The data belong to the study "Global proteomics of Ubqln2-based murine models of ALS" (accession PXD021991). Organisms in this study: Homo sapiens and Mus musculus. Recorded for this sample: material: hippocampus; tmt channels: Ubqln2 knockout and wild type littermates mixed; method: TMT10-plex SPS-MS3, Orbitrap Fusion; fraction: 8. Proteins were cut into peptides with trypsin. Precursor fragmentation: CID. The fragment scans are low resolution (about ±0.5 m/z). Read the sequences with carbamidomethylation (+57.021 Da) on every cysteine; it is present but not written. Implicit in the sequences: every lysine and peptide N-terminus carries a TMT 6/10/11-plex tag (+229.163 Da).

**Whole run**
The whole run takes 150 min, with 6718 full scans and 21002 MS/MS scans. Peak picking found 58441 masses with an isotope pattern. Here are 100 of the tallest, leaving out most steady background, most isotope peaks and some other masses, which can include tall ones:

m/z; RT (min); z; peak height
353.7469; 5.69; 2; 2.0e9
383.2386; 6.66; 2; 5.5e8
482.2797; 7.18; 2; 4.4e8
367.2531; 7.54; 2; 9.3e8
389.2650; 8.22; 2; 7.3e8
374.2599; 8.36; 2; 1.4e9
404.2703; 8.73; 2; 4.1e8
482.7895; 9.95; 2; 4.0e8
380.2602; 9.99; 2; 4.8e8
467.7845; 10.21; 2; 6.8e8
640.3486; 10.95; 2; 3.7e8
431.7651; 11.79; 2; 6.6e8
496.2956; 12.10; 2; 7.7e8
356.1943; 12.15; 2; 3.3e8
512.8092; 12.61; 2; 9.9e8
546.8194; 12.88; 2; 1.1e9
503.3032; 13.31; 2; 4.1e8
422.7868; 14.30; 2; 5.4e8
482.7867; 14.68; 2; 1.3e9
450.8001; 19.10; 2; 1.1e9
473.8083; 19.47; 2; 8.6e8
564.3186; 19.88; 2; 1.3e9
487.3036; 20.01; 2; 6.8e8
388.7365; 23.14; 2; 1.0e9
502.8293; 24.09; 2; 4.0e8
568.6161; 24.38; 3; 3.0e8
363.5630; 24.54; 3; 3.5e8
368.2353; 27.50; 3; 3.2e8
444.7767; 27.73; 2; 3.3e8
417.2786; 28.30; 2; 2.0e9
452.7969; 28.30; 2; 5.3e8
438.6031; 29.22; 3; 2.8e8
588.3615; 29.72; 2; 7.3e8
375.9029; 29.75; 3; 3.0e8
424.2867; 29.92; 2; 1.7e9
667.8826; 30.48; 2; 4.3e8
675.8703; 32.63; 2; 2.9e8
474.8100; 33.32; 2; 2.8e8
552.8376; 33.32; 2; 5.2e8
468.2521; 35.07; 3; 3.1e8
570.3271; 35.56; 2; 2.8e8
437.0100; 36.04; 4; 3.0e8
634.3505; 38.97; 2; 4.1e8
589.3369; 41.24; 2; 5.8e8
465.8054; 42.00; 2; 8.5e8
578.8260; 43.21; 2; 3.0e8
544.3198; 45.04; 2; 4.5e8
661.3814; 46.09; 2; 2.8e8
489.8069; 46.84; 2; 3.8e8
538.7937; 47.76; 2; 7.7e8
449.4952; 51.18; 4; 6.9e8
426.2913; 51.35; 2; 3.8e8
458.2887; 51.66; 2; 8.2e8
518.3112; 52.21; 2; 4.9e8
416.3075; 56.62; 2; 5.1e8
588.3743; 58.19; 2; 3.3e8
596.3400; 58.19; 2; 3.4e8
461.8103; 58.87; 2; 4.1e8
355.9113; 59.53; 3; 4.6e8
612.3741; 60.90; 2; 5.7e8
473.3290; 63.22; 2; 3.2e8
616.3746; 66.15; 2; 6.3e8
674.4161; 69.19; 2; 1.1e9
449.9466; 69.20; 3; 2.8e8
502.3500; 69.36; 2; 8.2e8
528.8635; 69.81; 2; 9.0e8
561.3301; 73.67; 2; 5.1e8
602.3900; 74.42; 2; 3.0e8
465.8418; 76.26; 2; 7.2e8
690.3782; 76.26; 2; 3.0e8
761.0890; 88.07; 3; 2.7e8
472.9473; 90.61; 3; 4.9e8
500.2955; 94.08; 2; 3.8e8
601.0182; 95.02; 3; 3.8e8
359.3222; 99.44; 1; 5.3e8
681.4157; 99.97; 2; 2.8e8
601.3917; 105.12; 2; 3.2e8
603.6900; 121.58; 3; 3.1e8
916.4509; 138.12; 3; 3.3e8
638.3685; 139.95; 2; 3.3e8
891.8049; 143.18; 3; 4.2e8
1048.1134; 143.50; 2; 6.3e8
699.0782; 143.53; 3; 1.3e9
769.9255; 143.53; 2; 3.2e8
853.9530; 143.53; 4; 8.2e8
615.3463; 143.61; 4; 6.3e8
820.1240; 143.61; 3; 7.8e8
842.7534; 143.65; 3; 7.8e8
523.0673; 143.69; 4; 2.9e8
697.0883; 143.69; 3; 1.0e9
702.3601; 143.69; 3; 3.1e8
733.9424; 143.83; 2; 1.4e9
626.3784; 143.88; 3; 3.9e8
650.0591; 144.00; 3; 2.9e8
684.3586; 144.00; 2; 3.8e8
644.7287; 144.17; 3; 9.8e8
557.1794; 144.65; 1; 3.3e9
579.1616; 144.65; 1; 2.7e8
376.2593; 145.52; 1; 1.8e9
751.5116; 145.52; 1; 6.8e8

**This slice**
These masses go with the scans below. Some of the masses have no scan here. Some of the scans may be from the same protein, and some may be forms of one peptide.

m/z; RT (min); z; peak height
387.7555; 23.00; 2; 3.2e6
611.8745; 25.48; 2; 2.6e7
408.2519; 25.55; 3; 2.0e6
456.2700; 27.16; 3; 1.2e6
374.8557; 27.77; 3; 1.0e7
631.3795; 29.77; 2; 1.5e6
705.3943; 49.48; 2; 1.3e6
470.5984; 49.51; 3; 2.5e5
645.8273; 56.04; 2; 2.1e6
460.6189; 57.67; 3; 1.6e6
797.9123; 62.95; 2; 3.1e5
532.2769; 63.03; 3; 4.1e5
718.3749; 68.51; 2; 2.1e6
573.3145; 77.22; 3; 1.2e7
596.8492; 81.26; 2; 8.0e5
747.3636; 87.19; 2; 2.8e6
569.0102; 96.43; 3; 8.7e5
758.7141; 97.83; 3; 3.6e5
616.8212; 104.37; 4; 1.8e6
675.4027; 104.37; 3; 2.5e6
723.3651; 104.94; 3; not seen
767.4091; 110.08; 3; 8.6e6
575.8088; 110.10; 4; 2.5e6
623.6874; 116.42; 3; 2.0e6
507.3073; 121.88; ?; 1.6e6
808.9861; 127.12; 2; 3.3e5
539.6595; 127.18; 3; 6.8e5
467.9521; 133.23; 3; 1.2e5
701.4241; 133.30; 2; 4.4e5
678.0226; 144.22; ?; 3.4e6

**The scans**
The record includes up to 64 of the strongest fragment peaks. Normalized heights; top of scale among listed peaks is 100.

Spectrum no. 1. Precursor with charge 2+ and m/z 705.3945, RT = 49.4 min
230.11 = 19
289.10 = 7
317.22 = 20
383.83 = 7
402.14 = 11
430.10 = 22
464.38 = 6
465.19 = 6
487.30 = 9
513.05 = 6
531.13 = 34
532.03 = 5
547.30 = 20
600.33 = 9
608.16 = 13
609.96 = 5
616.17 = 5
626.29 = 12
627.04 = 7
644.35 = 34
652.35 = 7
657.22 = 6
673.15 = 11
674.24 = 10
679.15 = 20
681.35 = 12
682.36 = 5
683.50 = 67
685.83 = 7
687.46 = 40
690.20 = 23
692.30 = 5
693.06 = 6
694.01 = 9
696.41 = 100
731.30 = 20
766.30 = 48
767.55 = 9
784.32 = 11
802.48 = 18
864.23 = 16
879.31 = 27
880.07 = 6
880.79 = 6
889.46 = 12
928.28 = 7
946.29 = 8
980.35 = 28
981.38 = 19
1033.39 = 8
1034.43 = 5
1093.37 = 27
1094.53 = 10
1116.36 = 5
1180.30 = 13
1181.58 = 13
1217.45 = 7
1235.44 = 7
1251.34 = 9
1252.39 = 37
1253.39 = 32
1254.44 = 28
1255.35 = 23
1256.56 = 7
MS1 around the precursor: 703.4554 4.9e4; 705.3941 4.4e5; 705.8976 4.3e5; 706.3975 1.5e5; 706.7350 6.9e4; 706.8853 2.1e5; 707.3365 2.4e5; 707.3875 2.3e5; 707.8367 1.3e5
Assigned peaks: [(608.16, "y6"), (679.15, "y7 +A"), (766.30, "y8 +S"), (383.83, "y8 2+"), (879.31, "y9 +I"), (980.35, "y10 +T"), (1093.37, "y11 +L"), (547.30, "y11 2+"), (317.22, "b1 +S"), (430.10, "b2 +L"), (531.13, "b3 +T"), (644.35, "b4 +I"), (731.30, "b5 +S"), (802.48, "b6 +A"), (889.46, "b7 +S"), (946.29, "b8 +G"), (1033.39, "b9 +S"), (1235.44, "b11 +TT"), (513.05, "b3-H2O"), (626.29, "b4-H2O"), (784.32, "b6-H2O"), (928.28, "b8-H2O"), (1116.36, "b10-H2O"), (1217.45, "b11-H2O"), (289.10, "a1"), (402.14, "a2"), (616.17, "a4"), (696.41, "p-H2O 2+"), (532.03, "b3 isotope"), (981.38, "y10 isotope"), (1034.43, "b9 isotope"), (1094.53, "y11 isotope")]
Match: SLTISASGSTTR, 99%

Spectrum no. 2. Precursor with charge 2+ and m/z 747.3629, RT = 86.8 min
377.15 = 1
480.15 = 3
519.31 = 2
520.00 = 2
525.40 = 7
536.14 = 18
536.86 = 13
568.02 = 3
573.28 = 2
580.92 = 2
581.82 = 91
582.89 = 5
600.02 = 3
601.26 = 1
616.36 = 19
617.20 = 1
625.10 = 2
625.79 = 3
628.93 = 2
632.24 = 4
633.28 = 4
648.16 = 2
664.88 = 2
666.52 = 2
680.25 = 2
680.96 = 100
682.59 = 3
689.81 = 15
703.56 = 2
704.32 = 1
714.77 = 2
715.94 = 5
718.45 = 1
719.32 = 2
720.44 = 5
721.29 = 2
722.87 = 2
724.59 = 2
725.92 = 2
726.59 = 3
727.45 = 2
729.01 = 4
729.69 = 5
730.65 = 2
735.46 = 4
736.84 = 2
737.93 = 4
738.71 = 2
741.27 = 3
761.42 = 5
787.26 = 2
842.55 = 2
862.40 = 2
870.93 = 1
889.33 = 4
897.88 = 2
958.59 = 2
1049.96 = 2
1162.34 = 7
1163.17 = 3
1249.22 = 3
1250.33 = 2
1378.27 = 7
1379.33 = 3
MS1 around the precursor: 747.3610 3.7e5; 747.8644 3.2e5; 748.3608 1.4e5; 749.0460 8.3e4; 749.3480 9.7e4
Assigned peaks: [(632.24, "b4"), (761.42, "b5 +E"), (889.33, "b6 +Q"), (1162.34, "b8 +CL"), (1163.17, "b8 isotope")]
Match: M(+15.99)AALEQCLSEP, 90%

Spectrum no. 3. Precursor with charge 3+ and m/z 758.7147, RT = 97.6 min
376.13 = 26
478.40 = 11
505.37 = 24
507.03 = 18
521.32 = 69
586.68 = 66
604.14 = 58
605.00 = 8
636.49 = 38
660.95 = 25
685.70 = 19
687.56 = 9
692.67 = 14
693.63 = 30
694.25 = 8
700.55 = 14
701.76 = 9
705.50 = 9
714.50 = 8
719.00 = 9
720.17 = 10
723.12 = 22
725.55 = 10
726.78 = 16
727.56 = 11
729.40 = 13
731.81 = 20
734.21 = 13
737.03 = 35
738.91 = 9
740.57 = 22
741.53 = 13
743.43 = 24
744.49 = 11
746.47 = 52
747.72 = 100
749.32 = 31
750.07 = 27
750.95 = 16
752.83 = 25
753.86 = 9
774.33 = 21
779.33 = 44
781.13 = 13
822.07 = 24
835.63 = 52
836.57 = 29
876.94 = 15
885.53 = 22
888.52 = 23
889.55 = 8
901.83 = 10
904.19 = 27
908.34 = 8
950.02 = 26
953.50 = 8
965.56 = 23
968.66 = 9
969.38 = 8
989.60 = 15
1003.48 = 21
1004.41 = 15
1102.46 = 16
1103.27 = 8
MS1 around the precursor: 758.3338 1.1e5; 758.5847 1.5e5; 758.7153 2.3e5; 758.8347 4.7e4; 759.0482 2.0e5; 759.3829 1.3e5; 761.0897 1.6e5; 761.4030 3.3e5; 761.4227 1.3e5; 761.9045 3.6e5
Assigned peaks: [(376.13, "y1 +K"), (505.37, "y2 +E"), (604.14, "y3 +V"), (774.33, "y5 +GI"), (888.52, "y6 +N"), (1003.48, "y7 +D"), (1102.46, "y8 +V"), (685.70, "y10 2+ +HM"), (965.56, "y15 2+"), (904.19, "b6"), (521.32, "b7 2+ +H"), (636.49, "b9 2+ +MV"), (693.63, "b10 2+ +D"), (779.33, "b12 2+ +NG"), (835.63, "b13 2+ +I"), (885.53, "b14 2+ +V"), (950.02, "b15 2+ +E"), (586.68, "b8 2+ or y13 3+"), (752.83, "p-H2O 3+"), (605.00, "y3 isotope"), (889.55, "y6 isotope"), (1004.41, "y7 isotope"), (1103.27, "y8 isotope")]
Match: N(+0.98)DGNCIHMVDNGIVEK, 60%; or NDGN(+0.98)CIHMVDNGIVEK, 35%
These differ only in where the modification sits.

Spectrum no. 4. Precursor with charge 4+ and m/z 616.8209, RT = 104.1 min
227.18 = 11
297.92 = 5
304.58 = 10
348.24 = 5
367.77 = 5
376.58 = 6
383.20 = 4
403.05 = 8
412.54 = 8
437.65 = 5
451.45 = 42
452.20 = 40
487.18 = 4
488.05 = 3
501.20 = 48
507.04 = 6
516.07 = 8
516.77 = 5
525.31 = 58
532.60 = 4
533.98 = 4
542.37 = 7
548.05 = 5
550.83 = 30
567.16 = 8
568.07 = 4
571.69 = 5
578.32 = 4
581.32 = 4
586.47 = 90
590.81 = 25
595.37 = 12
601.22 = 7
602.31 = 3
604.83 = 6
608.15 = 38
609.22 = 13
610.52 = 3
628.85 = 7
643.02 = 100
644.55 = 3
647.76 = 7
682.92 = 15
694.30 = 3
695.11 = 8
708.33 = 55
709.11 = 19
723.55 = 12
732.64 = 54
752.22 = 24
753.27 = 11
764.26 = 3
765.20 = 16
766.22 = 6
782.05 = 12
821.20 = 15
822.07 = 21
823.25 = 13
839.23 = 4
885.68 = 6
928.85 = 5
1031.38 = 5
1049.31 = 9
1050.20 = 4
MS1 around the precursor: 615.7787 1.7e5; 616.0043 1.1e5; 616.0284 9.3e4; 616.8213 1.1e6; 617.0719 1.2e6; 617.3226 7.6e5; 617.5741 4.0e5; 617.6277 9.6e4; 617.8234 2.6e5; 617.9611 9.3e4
Assigned peaks: [(608.15, "y5"), (304.58, "y5 2+"), (695.11, "y6 +S"), (752.22, "y7 +G"), (376.58, "y7 2+"), (1049.31, "y10 +PEA"), (525.31, "y10 2+"), (590.81, "y11 2+ +M"), (682.92, "y13 2+ +AL"), (732.64, "y14 2+ +V"), (782.05, "y15 2+ +V"), (567.16, "y16 3+ +H"), (765.20, "b5"), (451.45, "b6 2+ +H"), (501.20, "b7 2+ +V"), (550.83, "b8 2+ +V"), (586.47, "b9 2+ +A"), (643.02, "b10 2+ +L"), (708.33, "b11 2+ +M"), (821.20, "b13 2+ +PE"), (928.85, "b16 2+ +AGS"), (609.22, "y5 isotope"), (753.27, "y7 isotope"), (766.22, "b5 isotope"), (1050.20, "y10 isotope")]
Match: TFTGEHVVALMPEAGSPQHAR, 99%

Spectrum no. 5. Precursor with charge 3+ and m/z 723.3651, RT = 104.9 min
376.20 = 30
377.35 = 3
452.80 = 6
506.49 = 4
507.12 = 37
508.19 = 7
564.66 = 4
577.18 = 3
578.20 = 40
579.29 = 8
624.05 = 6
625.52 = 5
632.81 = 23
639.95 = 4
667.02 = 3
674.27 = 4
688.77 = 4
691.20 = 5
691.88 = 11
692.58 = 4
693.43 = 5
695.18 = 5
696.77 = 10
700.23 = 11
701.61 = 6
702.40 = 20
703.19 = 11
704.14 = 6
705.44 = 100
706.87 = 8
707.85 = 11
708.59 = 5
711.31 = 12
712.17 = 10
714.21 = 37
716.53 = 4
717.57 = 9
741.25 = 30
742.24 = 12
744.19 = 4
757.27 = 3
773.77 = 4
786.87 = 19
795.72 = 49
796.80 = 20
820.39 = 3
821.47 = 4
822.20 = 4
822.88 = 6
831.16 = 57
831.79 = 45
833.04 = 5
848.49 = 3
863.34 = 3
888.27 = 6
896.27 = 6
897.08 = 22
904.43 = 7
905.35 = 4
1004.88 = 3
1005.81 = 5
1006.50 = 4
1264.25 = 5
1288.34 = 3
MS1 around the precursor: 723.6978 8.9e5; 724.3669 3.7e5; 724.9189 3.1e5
Assigned peaks: [(376.20, "y1 +K"), (507.12, "y2 +M"), (578.20, "y3 +A"), (741.25, "y4 +Y"), (577.18, "b3 +LAY"), (691.20, "b4 +N"), (820.39, "b5 +E"), (632.81, "b9 2+"), (714.21, "b10 2+ +Y"), (795.72, "b11 2+ +Y"), (831.16, "b12 2+ +A"), (897.08, "b13 2+ +M"), (674.27, "b4-NH3"), (705.44, "b10-H2O 2+"), (786.87, "b11-H2O 2+"), (717.57, "p-H2O 3+"), (377.35, "y1 isotope"), (508.19, "y2 isotope"), (579.29, "y3 isotope"), (742.24, "y4 isotope")]
Match: LAYNENDNTYYAMK, 99%

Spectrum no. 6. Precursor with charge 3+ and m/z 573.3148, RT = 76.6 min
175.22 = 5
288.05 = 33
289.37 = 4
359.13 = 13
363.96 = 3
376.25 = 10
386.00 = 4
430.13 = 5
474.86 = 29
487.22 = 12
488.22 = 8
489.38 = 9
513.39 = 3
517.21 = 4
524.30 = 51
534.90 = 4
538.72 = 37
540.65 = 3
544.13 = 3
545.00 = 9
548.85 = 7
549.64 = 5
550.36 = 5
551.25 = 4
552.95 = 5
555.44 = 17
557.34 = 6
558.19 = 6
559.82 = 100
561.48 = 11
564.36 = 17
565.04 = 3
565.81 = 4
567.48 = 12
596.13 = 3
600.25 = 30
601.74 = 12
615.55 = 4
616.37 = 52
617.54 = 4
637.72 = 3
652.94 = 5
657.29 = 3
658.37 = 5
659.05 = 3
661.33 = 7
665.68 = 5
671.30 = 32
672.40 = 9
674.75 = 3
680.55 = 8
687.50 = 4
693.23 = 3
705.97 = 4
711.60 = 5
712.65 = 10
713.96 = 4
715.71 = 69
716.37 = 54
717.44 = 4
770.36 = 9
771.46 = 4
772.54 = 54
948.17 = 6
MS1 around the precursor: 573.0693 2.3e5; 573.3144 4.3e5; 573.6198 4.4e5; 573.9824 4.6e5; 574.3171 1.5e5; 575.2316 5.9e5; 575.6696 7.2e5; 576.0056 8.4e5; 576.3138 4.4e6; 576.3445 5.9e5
Assigned peaks: [(288.05, "y2 +IR"), (359.13, "y3 +A"), (487.22, "y4 +Q"), (600.25, "y5 +I"), (671.30, "y6 +A"), (770.36, "y7 +V"), (661.33, "b4"), (474.86, "b7 2+ +SEA"), (524.30, "b8 2+ +V"), (559.82, "b9 2+ +A"), (616.37, "b10 2+ +I"), (715.71, "b12 2+ +QA"), (772.54, "b13 2+ +I"), (567.48, "p-H2O 3+"), (672.40, "y6 isotope"), (771.46, "y7 isotope")]
Match: TDSQSEAVAIQAIR, 90%

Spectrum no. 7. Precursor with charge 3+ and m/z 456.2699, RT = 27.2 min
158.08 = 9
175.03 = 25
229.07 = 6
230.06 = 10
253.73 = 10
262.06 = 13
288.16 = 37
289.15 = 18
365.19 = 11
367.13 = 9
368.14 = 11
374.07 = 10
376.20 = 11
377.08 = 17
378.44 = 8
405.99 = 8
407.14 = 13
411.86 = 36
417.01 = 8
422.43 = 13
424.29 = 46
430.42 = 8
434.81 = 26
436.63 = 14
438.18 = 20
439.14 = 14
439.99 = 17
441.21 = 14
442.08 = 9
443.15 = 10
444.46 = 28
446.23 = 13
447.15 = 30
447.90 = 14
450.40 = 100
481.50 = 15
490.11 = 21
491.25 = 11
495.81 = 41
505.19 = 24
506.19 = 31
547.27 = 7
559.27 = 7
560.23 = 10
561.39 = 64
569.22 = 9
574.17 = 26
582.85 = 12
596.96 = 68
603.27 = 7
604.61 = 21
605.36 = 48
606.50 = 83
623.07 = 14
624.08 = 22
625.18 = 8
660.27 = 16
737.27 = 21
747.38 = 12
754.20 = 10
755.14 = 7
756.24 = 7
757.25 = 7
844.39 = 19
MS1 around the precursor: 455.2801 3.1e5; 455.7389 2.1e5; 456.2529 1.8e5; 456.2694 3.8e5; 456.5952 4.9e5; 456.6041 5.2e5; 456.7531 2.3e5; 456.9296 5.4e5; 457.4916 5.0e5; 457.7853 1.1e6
Assigned peaks: [(175.03, "y1 +R"), (377.08, "y3 +MA"), (490.11, "y4 +I"), (660.27, "y6 +GL"), (747.38, "y7 +S"), (844.39, "y8 +P"), (367.13, "b1 +H"), (262.06, "b2 2+ +R"), (495.81, "b7 2+"), (561.39, "b8 2+ +M"), (596.96, "b9 2+ +A"), (229.07, "y2-NH3"), (505.19, "b2-H2O"), (506.19, "b2-NH3"), (450.40, "p-H2O 3+")]
Match: HRPSGLIMAR, 99%

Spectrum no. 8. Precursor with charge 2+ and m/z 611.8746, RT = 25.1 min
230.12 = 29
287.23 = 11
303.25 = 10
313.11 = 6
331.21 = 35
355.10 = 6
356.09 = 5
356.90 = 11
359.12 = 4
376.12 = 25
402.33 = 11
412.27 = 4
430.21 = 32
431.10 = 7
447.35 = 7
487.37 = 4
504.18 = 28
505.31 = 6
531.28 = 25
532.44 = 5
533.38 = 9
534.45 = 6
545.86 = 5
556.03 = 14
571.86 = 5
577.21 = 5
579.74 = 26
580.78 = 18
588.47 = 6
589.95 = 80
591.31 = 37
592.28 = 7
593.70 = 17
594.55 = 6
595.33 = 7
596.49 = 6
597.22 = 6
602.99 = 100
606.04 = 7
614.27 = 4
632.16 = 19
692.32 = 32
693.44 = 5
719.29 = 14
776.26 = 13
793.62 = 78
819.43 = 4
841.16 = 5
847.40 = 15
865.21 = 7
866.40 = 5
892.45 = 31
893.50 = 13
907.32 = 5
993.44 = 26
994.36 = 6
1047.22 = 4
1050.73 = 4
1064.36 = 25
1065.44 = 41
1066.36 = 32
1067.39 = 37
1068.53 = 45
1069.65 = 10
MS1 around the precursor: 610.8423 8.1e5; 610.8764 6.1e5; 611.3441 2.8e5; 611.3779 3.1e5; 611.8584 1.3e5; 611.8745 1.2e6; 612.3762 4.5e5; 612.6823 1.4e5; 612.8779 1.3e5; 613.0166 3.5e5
Assigned peaks: [(376.12, "y1 +K"), (447.35, "y2 +A"), (504.18, "y3 +G"), (591.31, "y4 +S"), (692.32, "y5 +T"), (892.45, "y7 +VT"), (331.21, "b1 +T"), (430.21, "b2 +V"), (531.28, "b3 +T"), (632.16, "b4 +T"), (719.29, "b5 +S"), (847.40, "b7 +GA"), (359.12, "y1-NH3"), (287.23, "y4-H2O 2+"), (412.27, "b2-H2O"), (614.27, "b4-H2O"), (303.25, "a1"), (402.33, "a2"), (819.43, "a7"), (602.99, "p-H2O 2+"), (431.10, "b2 isotope"), (505.31, "y3 isotope"), (532.44, "b3 isotope"), (592.28, "y4 isotope"), (693.44, "y5 isotope"), (893.50, "y7 isotope")]
Match: TVTTSGAK, 99%

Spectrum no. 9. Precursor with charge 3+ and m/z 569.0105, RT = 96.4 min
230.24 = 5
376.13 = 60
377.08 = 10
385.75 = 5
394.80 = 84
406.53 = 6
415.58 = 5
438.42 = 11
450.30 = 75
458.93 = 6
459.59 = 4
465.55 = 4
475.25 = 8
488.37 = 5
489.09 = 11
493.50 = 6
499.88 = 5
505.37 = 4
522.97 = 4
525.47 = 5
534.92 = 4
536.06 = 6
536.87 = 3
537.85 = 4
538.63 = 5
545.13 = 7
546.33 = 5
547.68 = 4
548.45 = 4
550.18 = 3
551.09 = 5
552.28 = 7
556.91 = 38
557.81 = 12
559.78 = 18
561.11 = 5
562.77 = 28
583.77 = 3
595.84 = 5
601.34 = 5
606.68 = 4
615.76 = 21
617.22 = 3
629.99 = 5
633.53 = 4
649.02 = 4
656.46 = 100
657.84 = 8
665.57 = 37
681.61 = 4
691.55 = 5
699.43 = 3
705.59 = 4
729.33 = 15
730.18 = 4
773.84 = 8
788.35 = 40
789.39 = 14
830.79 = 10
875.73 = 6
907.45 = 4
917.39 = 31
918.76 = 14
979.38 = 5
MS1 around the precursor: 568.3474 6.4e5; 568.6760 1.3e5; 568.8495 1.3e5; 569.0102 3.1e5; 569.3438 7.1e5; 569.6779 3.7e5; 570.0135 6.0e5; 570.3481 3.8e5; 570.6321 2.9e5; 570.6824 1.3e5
Assigned peaks: [(376.13, "y1 +K"), (475.25, "y2 +V"), (788.35, "y5 +PES"), (394.80, "y5 2+"), (438.42, "y6 2+ +S"), (729.33, "b5"), (917.39, "b7 +TS"), (615.76, "b10 2+ +PES"), (665.57, "b11 2+ +V"), (450.30, "b7-H2O 2+"), (656.46, "b11-H2O 2+"), (489.09, "y7 2+ or a3"), (377.08, "y1 isotope"), (730.18, "b5 isotope"), (789.39, "y5 isotope")]
Match: TSVIVTSPESVK, 99%

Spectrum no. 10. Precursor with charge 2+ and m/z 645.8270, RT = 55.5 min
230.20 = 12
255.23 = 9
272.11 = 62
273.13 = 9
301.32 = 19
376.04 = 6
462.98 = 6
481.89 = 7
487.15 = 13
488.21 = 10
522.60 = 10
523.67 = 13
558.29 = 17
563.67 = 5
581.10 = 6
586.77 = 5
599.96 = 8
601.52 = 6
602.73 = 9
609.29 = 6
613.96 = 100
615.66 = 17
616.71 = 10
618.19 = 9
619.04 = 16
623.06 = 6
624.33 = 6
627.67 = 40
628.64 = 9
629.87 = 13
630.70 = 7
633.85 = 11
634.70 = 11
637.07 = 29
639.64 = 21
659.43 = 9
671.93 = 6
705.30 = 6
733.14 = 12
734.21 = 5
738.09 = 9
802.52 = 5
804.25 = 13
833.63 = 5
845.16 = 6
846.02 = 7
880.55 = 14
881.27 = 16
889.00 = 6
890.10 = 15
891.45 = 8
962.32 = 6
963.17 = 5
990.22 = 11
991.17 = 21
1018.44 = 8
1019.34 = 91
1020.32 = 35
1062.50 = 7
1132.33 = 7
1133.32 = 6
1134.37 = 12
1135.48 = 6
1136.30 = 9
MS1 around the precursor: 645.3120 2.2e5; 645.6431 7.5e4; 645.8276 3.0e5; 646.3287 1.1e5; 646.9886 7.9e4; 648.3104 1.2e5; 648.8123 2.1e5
Assigned peaks: [(272.11, "y2 +PR"), (733.14, "y7"), (804.25, "y8 +A"), (990.22, "y9 +W"), (301.32, "b1 +A"), (487.15, "b2 +W"), (558.29, "b3 +A"), (1019.34, "b8"), (734.21, "y7 isotope"), (1020.32, "b8 isotope")]
Match: AWAGSMGEPR, 99%

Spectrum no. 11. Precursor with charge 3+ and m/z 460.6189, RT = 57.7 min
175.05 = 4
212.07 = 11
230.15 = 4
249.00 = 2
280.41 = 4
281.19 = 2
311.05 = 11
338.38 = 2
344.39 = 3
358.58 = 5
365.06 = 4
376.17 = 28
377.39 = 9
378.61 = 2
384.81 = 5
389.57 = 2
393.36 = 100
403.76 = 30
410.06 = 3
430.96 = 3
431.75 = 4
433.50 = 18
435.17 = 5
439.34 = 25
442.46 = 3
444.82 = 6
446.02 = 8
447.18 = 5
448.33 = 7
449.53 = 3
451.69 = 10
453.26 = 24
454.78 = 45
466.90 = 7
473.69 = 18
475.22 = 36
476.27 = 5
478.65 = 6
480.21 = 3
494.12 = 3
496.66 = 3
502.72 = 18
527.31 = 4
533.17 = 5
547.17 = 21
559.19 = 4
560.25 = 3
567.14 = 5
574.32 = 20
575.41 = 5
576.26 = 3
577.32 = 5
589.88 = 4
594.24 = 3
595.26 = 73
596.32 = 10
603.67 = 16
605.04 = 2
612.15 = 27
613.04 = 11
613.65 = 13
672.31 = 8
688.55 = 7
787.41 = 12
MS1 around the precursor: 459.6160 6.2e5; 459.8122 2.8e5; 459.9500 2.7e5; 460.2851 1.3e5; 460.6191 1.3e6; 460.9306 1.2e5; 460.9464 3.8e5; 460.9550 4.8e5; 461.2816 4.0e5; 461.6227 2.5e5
Assigned peaks: [(376.17, "y1 +K"), (475.22, "y2 +V"), (574.32, "y3 +V"), (393.36, "y5 2+ +PN"), (595.26, "b3 +LDH"), (403.76, "b5 2+ +PN"), (453.26, "b6 2+ +V"), (502.72, "b7 2+ +V"), (454.78, "p-H2O 3+"), (476.27, "y2 isotope"), (575.41, "y3 isotope"), (596.32, "b3 isotope")]
Match: LDHPNVVK, 95%

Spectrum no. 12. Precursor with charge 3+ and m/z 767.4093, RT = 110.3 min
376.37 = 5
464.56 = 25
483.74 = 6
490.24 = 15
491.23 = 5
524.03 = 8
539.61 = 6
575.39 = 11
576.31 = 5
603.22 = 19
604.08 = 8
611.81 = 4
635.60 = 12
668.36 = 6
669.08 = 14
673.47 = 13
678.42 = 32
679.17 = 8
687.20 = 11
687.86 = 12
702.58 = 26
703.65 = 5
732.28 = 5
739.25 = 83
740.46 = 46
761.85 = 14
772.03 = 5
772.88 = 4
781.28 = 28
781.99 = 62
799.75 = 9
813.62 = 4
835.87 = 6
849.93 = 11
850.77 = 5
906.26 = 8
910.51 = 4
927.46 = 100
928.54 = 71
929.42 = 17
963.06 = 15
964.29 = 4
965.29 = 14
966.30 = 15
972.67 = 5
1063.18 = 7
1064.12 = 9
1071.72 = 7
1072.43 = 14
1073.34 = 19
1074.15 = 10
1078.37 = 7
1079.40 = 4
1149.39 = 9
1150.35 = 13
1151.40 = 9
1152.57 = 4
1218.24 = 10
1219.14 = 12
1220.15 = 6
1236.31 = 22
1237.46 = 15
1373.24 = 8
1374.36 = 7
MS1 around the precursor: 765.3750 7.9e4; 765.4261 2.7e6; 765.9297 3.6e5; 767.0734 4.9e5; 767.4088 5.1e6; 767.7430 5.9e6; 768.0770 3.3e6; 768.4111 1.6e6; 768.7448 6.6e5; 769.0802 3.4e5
Assigned peaks: [(490.24, "y2 +NK"), (603.22, "y3 +L"), (927.46, "y6 +PQV"), (611.81, "y9 2+ +ASH"), (668.36, "y10 2+ +L"), (781.28, "y12 2+ +PE"), (739.25, "b4"), (965.29, "b6 +PE"), (1078.37, "b7 +L"), (1149.39, "b8 +A"), (575.39, "b8 2+"), (687.20, "b10 2+ +SH"), (799.75, "b12 2+ +PQ"), (963.06, "b15 2+ +VLN"), (910.51, "y6-NH3"), (678.42, "b10-H2O 2+"), (491.23, "y2 isotope"), (604.08, "y3 isotope"), (928.54, "y6 isotope"), (1079.40, "b7 isotope")]
Match: FCSDPELASHPQVLNK, 99%

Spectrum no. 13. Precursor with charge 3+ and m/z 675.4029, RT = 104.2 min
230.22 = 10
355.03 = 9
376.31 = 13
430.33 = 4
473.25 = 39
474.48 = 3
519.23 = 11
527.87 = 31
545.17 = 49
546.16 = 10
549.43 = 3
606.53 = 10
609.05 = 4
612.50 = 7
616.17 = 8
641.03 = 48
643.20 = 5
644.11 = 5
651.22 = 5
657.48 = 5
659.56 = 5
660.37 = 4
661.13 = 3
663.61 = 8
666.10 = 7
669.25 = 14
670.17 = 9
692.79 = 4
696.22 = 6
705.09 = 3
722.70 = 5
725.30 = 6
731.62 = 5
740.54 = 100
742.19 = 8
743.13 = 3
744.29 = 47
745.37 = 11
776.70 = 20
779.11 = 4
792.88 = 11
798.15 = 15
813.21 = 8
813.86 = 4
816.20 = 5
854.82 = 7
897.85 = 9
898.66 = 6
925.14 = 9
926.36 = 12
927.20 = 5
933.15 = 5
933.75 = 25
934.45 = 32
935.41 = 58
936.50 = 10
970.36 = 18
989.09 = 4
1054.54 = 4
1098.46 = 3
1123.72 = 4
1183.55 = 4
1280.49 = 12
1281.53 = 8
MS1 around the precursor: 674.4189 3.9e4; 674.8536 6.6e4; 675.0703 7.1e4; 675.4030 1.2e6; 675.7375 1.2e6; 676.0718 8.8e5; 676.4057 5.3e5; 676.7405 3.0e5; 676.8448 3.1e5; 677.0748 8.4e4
Assigned peaks: [(376.31, "y1 +K"), (473.25, "y2 +P"), (1054.54, "y7"), (527.87, "y7 2+"), (1183.55, "y8 +E"), (641.03, "y9 2+ +P"), (705.09, "y10 2+ +Q"), (740.54, "y11 2+ +A"), (798.15, "y12 2+ +D"), (545.17, "b3 +SLD"), (616.17, "b4 +A"), (744.29, "b5 +Q"), (970.36, "b7 +PE"), (1098.46, "b8 +Q"), (606.53, "b9 2+ +L"), (776.70, "b12 2+ +ALR"), (519.23, "y7-NH3 2+ or y7-H2O 2+"), (669.25, "p-H2O 3+"), (546.16, "b3 isotope"), (745.37, "b5 isotope")]
Match: SLDAQPEQLALRPK, 99%

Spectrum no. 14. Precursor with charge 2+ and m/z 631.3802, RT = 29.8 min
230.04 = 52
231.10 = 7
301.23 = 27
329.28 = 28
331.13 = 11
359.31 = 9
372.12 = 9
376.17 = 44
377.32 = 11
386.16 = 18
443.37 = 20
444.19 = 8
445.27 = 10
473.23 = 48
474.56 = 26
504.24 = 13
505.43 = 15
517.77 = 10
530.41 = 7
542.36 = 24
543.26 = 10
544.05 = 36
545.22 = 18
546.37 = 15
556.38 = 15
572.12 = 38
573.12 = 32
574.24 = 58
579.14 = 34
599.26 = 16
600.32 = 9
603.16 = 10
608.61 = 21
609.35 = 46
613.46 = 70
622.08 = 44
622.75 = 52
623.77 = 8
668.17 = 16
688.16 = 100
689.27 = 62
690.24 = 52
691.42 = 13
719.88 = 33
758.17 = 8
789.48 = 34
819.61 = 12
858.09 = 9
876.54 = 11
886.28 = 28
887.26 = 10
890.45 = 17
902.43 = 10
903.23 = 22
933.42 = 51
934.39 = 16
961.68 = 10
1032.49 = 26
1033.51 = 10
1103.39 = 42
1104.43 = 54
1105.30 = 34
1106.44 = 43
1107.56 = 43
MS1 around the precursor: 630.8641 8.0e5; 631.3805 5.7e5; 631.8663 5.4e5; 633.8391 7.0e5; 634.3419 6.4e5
Assigned peaks: [(376.17, "y1 +K"), (504.24, "y3 +GA"), (688.16, "y5 +PS"), (789.48, "y6 +T"), (876.54, "y7 +S"), (933.42, "y8 +G"), (329.28, "b1 +V"), (386.16, "b2 +G"), (473.23, "b3 +S"), (574.24, "b4 +T"), (758.17, "b6 +PS"), (886.28, "b8 +GA"), (556.38, "b4-H2O"), (301.23, "a1"), (445.27, "a3"), (622.08, "p-H2O 2+"), (377.32, "y1 isotope"), (887.26, "b8 isotope"), (934.39, "y8 isotope")]
Match: VGSTPSGAK, 99%

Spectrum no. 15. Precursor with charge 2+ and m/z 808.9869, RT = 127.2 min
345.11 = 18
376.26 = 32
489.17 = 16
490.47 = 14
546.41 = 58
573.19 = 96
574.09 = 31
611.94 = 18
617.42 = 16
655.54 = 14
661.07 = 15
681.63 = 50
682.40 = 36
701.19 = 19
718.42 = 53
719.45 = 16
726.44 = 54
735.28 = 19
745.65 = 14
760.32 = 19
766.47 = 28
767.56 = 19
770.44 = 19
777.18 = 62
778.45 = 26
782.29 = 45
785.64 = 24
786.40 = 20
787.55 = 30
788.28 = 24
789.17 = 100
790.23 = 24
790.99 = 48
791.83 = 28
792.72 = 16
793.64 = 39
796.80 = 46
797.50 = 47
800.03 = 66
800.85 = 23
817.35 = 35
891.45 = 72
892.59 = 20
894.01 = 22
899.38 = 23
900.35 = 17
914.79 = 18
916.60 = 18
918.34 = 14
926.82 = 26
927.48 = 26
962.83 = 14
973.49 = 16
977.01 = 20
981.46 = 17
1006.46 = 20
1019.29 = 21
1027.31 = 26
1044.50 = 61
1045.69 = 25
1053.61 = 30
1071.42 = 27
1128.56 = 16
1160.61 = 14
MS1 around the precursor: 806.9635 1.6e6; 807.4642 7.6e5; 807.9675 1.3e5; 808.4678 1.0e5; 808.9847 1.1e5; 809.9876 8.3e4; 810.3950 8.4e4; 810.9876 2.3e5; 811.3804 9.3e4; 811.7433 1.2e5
Assigned peaks: [(376.26, "y1 +K"), (489.17, "y2 +L"), (546.41, "y3 +G"), (617.42, "y4 +A"), (718.42, "y5 +T"), (817.35, "y6 +V"), (916.60, "y7 +V"), (1044.50, "y8 +Q"), (345.11, "b1 +D"), (573.19, "b3 +ID"), (701.19, "b4 +Q"), (899.38, "b6 +VV"), (1071.42, "b8 +TA"), (1128.56, "b9 +G"), (782.29, "b5-H2O"), (800.03, "p-H2O 2+"), (574.09, "b3 isotope"), (719.45, "y5 isotope"), (1045.69, "y8 isotope")]
Match: DIDQVVTAGLK, 99%

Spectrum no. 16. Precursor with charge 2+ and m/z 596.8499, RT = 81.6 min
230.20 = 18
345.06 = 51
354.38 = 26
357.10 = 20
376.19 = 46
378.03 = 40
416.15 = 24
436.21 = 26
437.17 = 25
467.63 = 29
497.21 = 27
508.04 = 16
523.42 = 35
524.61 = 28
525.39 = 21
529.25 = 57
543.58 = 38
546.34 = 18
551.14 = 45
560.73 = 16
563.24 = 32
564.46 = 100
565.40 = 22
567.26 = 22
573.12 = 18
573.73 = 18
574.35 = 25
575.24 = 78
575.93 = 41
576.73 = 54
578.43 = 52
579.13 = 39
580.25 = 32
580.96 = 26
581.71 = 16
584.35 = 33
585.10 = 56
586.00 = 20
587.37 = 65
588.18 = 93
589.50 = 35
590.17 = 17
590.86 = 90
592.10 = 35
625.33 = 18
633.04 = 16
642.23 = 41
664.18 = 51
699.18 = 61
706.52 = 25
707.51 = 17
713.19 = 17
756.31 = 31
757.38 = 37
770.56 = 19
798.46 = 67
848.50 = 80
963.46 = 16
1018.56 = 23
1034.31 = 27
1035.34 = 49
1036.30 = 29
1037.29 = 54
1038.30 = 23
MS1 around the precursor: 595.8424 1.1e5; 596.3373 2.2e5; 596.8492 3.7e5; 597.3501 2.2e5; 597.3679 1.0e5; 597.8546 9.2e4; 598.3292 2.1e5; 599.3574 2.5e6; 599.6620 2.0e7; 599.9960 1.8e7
Assigned peaks: [(551.14, "y5"), (664.18, "y6 +I"), (848.50, "y8 +AL"), (345.06, "b1 +D"), (416.15, "b2 +A"), (529.25, "b3 +L"), (642.23, "b4 +I"), (699.18, "b5 +G"), (798.46, "b6 +V"), (1018.56, "b8 +YG"), (587.37, "p-H2O 2+")]
Match: DALIGVYGR, 99%

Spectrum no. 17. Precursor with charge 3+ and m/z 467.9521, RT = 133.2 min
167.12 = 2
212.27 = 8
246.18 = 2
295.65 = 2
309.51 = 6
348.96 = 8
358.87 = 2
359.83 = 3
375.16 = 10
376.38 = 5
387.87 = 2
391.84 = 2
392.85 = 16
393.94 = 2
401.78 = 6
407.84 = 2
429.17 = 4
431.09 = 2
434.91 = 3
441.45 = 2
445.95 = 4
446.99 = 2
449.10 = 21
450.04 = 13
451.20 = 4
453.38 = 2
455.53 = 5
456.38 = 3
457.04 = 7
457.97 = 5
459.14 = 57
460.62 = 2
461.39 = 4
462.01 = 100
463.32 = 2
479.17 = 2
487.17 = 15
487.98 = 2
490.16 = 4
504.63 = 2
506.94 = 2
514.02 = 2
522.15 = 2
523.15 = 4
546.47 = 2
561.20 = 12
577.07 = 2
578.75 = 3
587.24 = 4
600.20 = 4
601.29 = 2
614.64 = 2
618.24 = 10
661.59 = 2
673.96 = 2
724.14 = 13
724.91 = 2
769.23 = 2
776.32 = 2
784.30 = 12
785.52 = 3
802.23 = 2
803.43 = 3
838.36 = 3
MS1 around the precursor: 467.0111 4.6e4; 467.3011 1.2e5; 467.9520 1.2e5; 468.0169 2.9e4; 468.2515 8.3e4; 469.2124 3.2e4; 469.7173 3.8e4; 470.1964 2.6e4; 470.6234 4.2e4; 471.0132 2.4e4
Assigned peaks: [(487.17, "y4"), (784.30, "y7 +PSI"), (392.85, "y7 2+"), (490.16, "b2 +LF"), (618.24, "b3 +Q"), (401.78, "b5 2+ +PS"), (578.75, "b8 2+ +IQL"), (449.10, "b6-H2O 2+"), (462.01, "p-H2O 3+"), (487.98, "y4 isotope")]
Match: LFQPSIQLAR, 98%

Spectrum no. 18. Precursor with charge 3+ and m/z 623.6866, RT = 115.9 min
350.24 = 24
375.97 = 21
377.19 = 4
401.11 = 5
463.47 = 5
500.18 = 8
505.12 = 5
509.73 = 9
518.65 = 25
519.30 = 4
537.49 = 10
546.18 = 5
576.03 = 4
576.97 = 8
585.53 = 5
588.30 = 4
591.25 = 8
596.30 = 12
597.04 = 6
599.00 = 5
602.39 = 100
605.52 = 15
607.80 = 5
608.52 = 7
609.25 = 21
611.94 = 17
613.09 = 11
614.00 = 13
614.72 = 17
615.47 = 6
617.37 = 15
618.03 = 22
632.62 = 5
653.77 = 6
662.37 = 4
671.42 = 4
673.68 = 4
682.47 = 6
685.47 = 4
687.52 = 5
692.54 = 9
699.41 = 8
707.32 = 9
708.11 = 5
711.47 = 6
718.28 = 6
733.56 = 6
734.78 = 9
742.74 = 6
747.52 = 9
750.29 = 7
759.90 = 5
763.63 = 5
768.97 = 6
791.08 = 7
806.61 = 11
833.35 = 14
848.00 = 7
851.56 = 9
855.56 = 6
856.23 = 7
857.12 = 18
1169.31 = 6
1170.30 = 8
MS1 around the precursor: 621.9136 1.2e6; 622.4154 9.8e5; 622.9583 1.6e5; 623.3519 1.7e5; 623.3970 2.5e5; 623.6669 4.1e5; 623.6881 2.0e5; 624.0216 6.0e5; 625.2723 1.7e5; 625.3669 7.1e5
Assigned peaks: [(401.11, "y3 +LIR"), (500.18, "y4 +V"), (750.29, "y6 +HL"), (375.97, "y6 2+"), (851.56, "y7 +T"), (518.65, "y9 2+ +GQ"), (682.47, "y12 2+ +LVD"), (718.28, "b4"), (833.35, "b5 +D"), (685.47, "b10 2+"), (734.78, "b11 2+ +V"), (848.00, "b13 2+ +LI"), (596.30, "y5-NH3"), (591.25, "a3"), (509.73, "b7 2+ or y9-H2O 2+")]
Match: EM(+15.99)LVDGQTHLVLIR, 99%

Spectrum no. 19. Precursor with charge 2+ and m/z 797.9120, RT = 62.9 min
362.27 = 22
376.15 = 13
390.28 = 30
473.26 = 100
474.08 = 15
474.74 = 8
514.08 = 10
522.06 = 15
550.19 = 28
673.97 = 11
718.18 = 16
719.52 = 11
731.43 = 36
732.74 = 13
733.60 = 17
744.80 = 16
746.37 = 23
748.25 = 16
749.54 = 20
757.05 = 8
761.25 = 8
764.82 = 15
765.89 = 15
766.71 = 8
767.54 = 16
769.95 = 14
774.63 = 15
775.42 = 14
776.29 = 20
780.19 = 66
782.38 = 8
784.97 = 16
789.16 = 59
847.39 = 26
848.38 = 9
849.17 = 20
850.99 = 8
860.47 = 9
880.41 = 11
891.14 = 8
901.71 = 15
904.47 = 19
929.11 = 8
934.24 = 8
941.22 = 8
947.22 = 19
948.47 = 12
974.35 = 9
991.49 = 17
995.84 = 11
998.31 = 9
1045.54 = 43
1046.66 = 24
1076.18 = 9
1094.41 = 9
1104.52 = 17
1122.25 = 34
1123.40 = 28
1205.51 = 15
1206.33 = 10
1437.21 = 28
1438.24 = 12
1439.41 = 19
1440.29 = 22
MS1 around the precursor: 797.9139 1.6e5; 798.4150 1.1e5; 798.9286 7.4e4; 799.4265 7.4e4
Assigned peaks: [(376.15, "y1 +K"), (473.26, "y2 +P"), (748.25, "y5 +GSM"), (474.74, "y7 2+ +VT"), (1045.54, "y8 +P"), (1205.51, "y9 +C"), (390.28, "b1 +C"), (550.19, "b2 +C"), (746.37, "b4 +PV"), (847.39, "b5 +T"), (904.47, "b6 +G"), (991.49, "b7 +S"), (1122.25, "b8 +M"), (731.43, "y5-NH3"), (1104.52, "b8-H2O"), (362.27, "a1"), (522.06, "a2"), (789.16, "p-H2O 2+"), (474.08, "y2 isotope"), (848.38, "b5 isotope"), (1046.66, "y8 isotope"), (1123.40, "b8 isotope"), (1206.33, "y9 isotope")]
Match: CCPVTGSMPK, 99%

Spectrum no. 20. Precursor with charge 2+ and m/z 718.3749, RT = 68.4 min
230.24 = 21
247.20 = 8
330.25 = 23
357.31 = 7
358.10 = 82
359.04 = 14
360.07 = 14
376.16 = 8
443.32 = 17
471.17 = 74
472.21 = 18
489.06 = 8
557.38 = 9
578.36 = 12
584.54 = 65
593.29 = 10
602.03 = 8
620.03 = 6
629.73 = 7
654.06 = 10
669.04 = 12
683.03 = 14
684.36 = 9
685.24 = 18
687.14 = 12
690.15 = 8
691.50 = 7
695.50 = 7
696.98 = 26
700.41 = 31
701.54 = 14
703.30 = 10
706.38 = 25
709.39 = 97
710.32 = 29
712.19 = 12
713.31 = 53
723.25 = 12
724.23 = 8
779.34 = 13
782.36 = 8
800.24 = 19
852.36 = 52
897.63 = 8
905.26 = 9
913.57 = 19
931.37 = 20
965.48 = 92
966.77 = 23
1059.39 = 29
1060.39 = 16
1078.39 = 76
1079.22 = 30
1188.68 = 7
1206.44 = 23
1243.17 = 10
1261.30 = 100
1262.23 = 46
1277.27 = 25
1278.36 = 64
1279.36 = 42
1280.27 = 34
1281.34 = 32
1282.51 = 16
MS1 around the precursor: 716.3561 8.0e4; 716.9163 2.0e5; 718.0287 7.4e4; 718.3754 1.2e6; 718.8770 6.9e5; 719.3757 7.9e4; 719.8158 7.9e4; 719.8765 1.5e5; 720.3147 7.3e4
Assigned peaks: [(723.25, "y6"), (852.36, "y7 +E"), (965.48, "y8 +L"), (1078.39, "y9 +I"), (358.10, "b1 +Q"), (471.17, "b2 +I"), (584.54, "b3 +L"), (713.31, "b4 +E"), (800.24, "b5 +S"), (931.37, "b6 +M"), (1059.39, "b7 +Q"), (1261.30, "b9 +SD"), (695.50, "b4-H2O"), (782.36, "b5-H2O"), (330.25, "a1"), (443.32, "a2"), (685.24, "a4"), (709.39, "p-H2O 2+"), (359.04, "b1 isotope"), (472.21, "b2 isotope"), (1060.39, "b7 isotope"), (1079.22, "y9 isotope"), (1262.23, "b9 isotope")]
Match: QILESMQSDR, 99%

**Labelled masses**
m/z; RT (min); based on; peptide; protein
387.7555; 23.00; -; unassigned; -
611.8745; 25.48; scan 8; TVTTSGAK; Agap2
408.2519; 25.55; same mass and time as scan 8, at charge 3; TVTTSGAK; Agap2
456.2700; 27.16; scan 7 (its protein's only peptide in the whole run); HRPSGLIMAR; Map2k2 (rests on one peptide)
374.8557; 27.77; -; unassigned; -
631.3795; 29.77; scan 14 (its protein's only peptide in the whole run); VGSTPSGAK; Stam2 (rests on one peptide)
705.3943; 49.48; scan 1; SLTISASGSTTR; Dmxl1
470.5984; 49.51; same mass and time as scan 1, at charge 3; SLTISASGSTTR; Dmxl1
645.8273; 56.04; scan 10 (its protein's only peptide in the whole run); AWAGSMGEPR; Nat14 (rests on one peptide)
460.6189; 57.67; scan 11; LDHPNVVK; Camkk2
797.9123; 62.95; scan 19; CCPVTGSMPK; Dmxl1
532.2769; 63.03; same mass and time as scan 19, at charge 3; CCPVTGSMPK; Dmxl1
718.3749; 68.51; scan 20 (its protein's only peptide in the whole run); QILESMQSDR; Golga2 (rests on one peptide)
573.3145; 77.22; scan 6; TDSQSEAVAIQAIR; Agap2
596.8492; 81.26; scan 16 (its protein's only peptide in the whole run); DALIGVYGR; Tenm3 (rests on one peptide)
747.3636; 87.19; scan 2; M(+15.99)AALEQCLSEP; Ncdn
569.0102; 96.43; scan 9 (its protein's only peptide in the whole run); TSVIVTSPESVK; Cyp46a1 (rests on one peptide)
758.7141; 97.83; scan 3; N(+0.98)DGNCIHMVDNGIVEK (site uncertain); Rap1gds1
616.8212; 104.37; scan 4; TFTGEHVVALMPEAGSPQHAR; Gdap1l1
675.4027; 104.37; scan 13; SLDAQPEQLALRPK; Aifm3
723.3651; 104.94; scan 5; LAYNENDNTYYAMK; Camkk2
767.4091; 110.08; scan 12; FCSDPELASHPQVLNK; Ncdn
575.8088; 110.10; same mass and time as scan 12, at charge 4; FCSDPELASHPQVLNK; Ncdn
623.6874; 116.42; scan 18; EM(+15.99)LVDGQTHLVLIR; Agap2
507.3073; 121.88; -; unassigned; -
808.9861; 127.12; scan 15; DIDQVVTAGLK; Ggt1
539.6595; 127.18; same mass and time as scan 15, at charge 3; DIDQVVTAGLK; Ggt1
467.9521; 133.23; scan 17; LFQPSIQLAR; Ggt1 (or a close relative)
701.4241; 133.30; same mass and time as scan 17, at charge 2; LFQPSIQLAR; Ggt1 (or a close relative)
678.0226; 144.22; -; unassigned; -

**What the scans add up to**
- Scans 1 and 19: 2 peptides of DmX-like protein 1 (Dmxl1, Q6PNC0). These scans cover residues 1371-1382 and 2806-2815 of its 3013 residues.
- Scans 2 and 12: 2 peptides of Neurochondrin (Ncdn, Q9Z0E0). These scans cover residues 114-129 and 719-729 of its 729 residues.
- Scans 5 and 11: 2 peptides of Calcium/calmodulin-dependent protein kinase kinase 2 (Camkk2, Q8C078). These scans cover residues 181-194 and 243-250 of its 588 residues.
- Scans 6, 8 and 18: 3 peptides of Arf-GAP with GTPase, ANK repeat and PH domain-containing protein 2 (Agap2, Q3UHD9). These scans cover residues 192-199, 439-452 and 919-932 of its 1186 residues.
- Scans 15 and 17: 2 peptides of Glutathione hydrolase 1 proenzyme (Ggt1, Q60928). These scans cover residues 155-164 and 517-527 of its 568 residues. 1 of the peptides could also come from a close relative.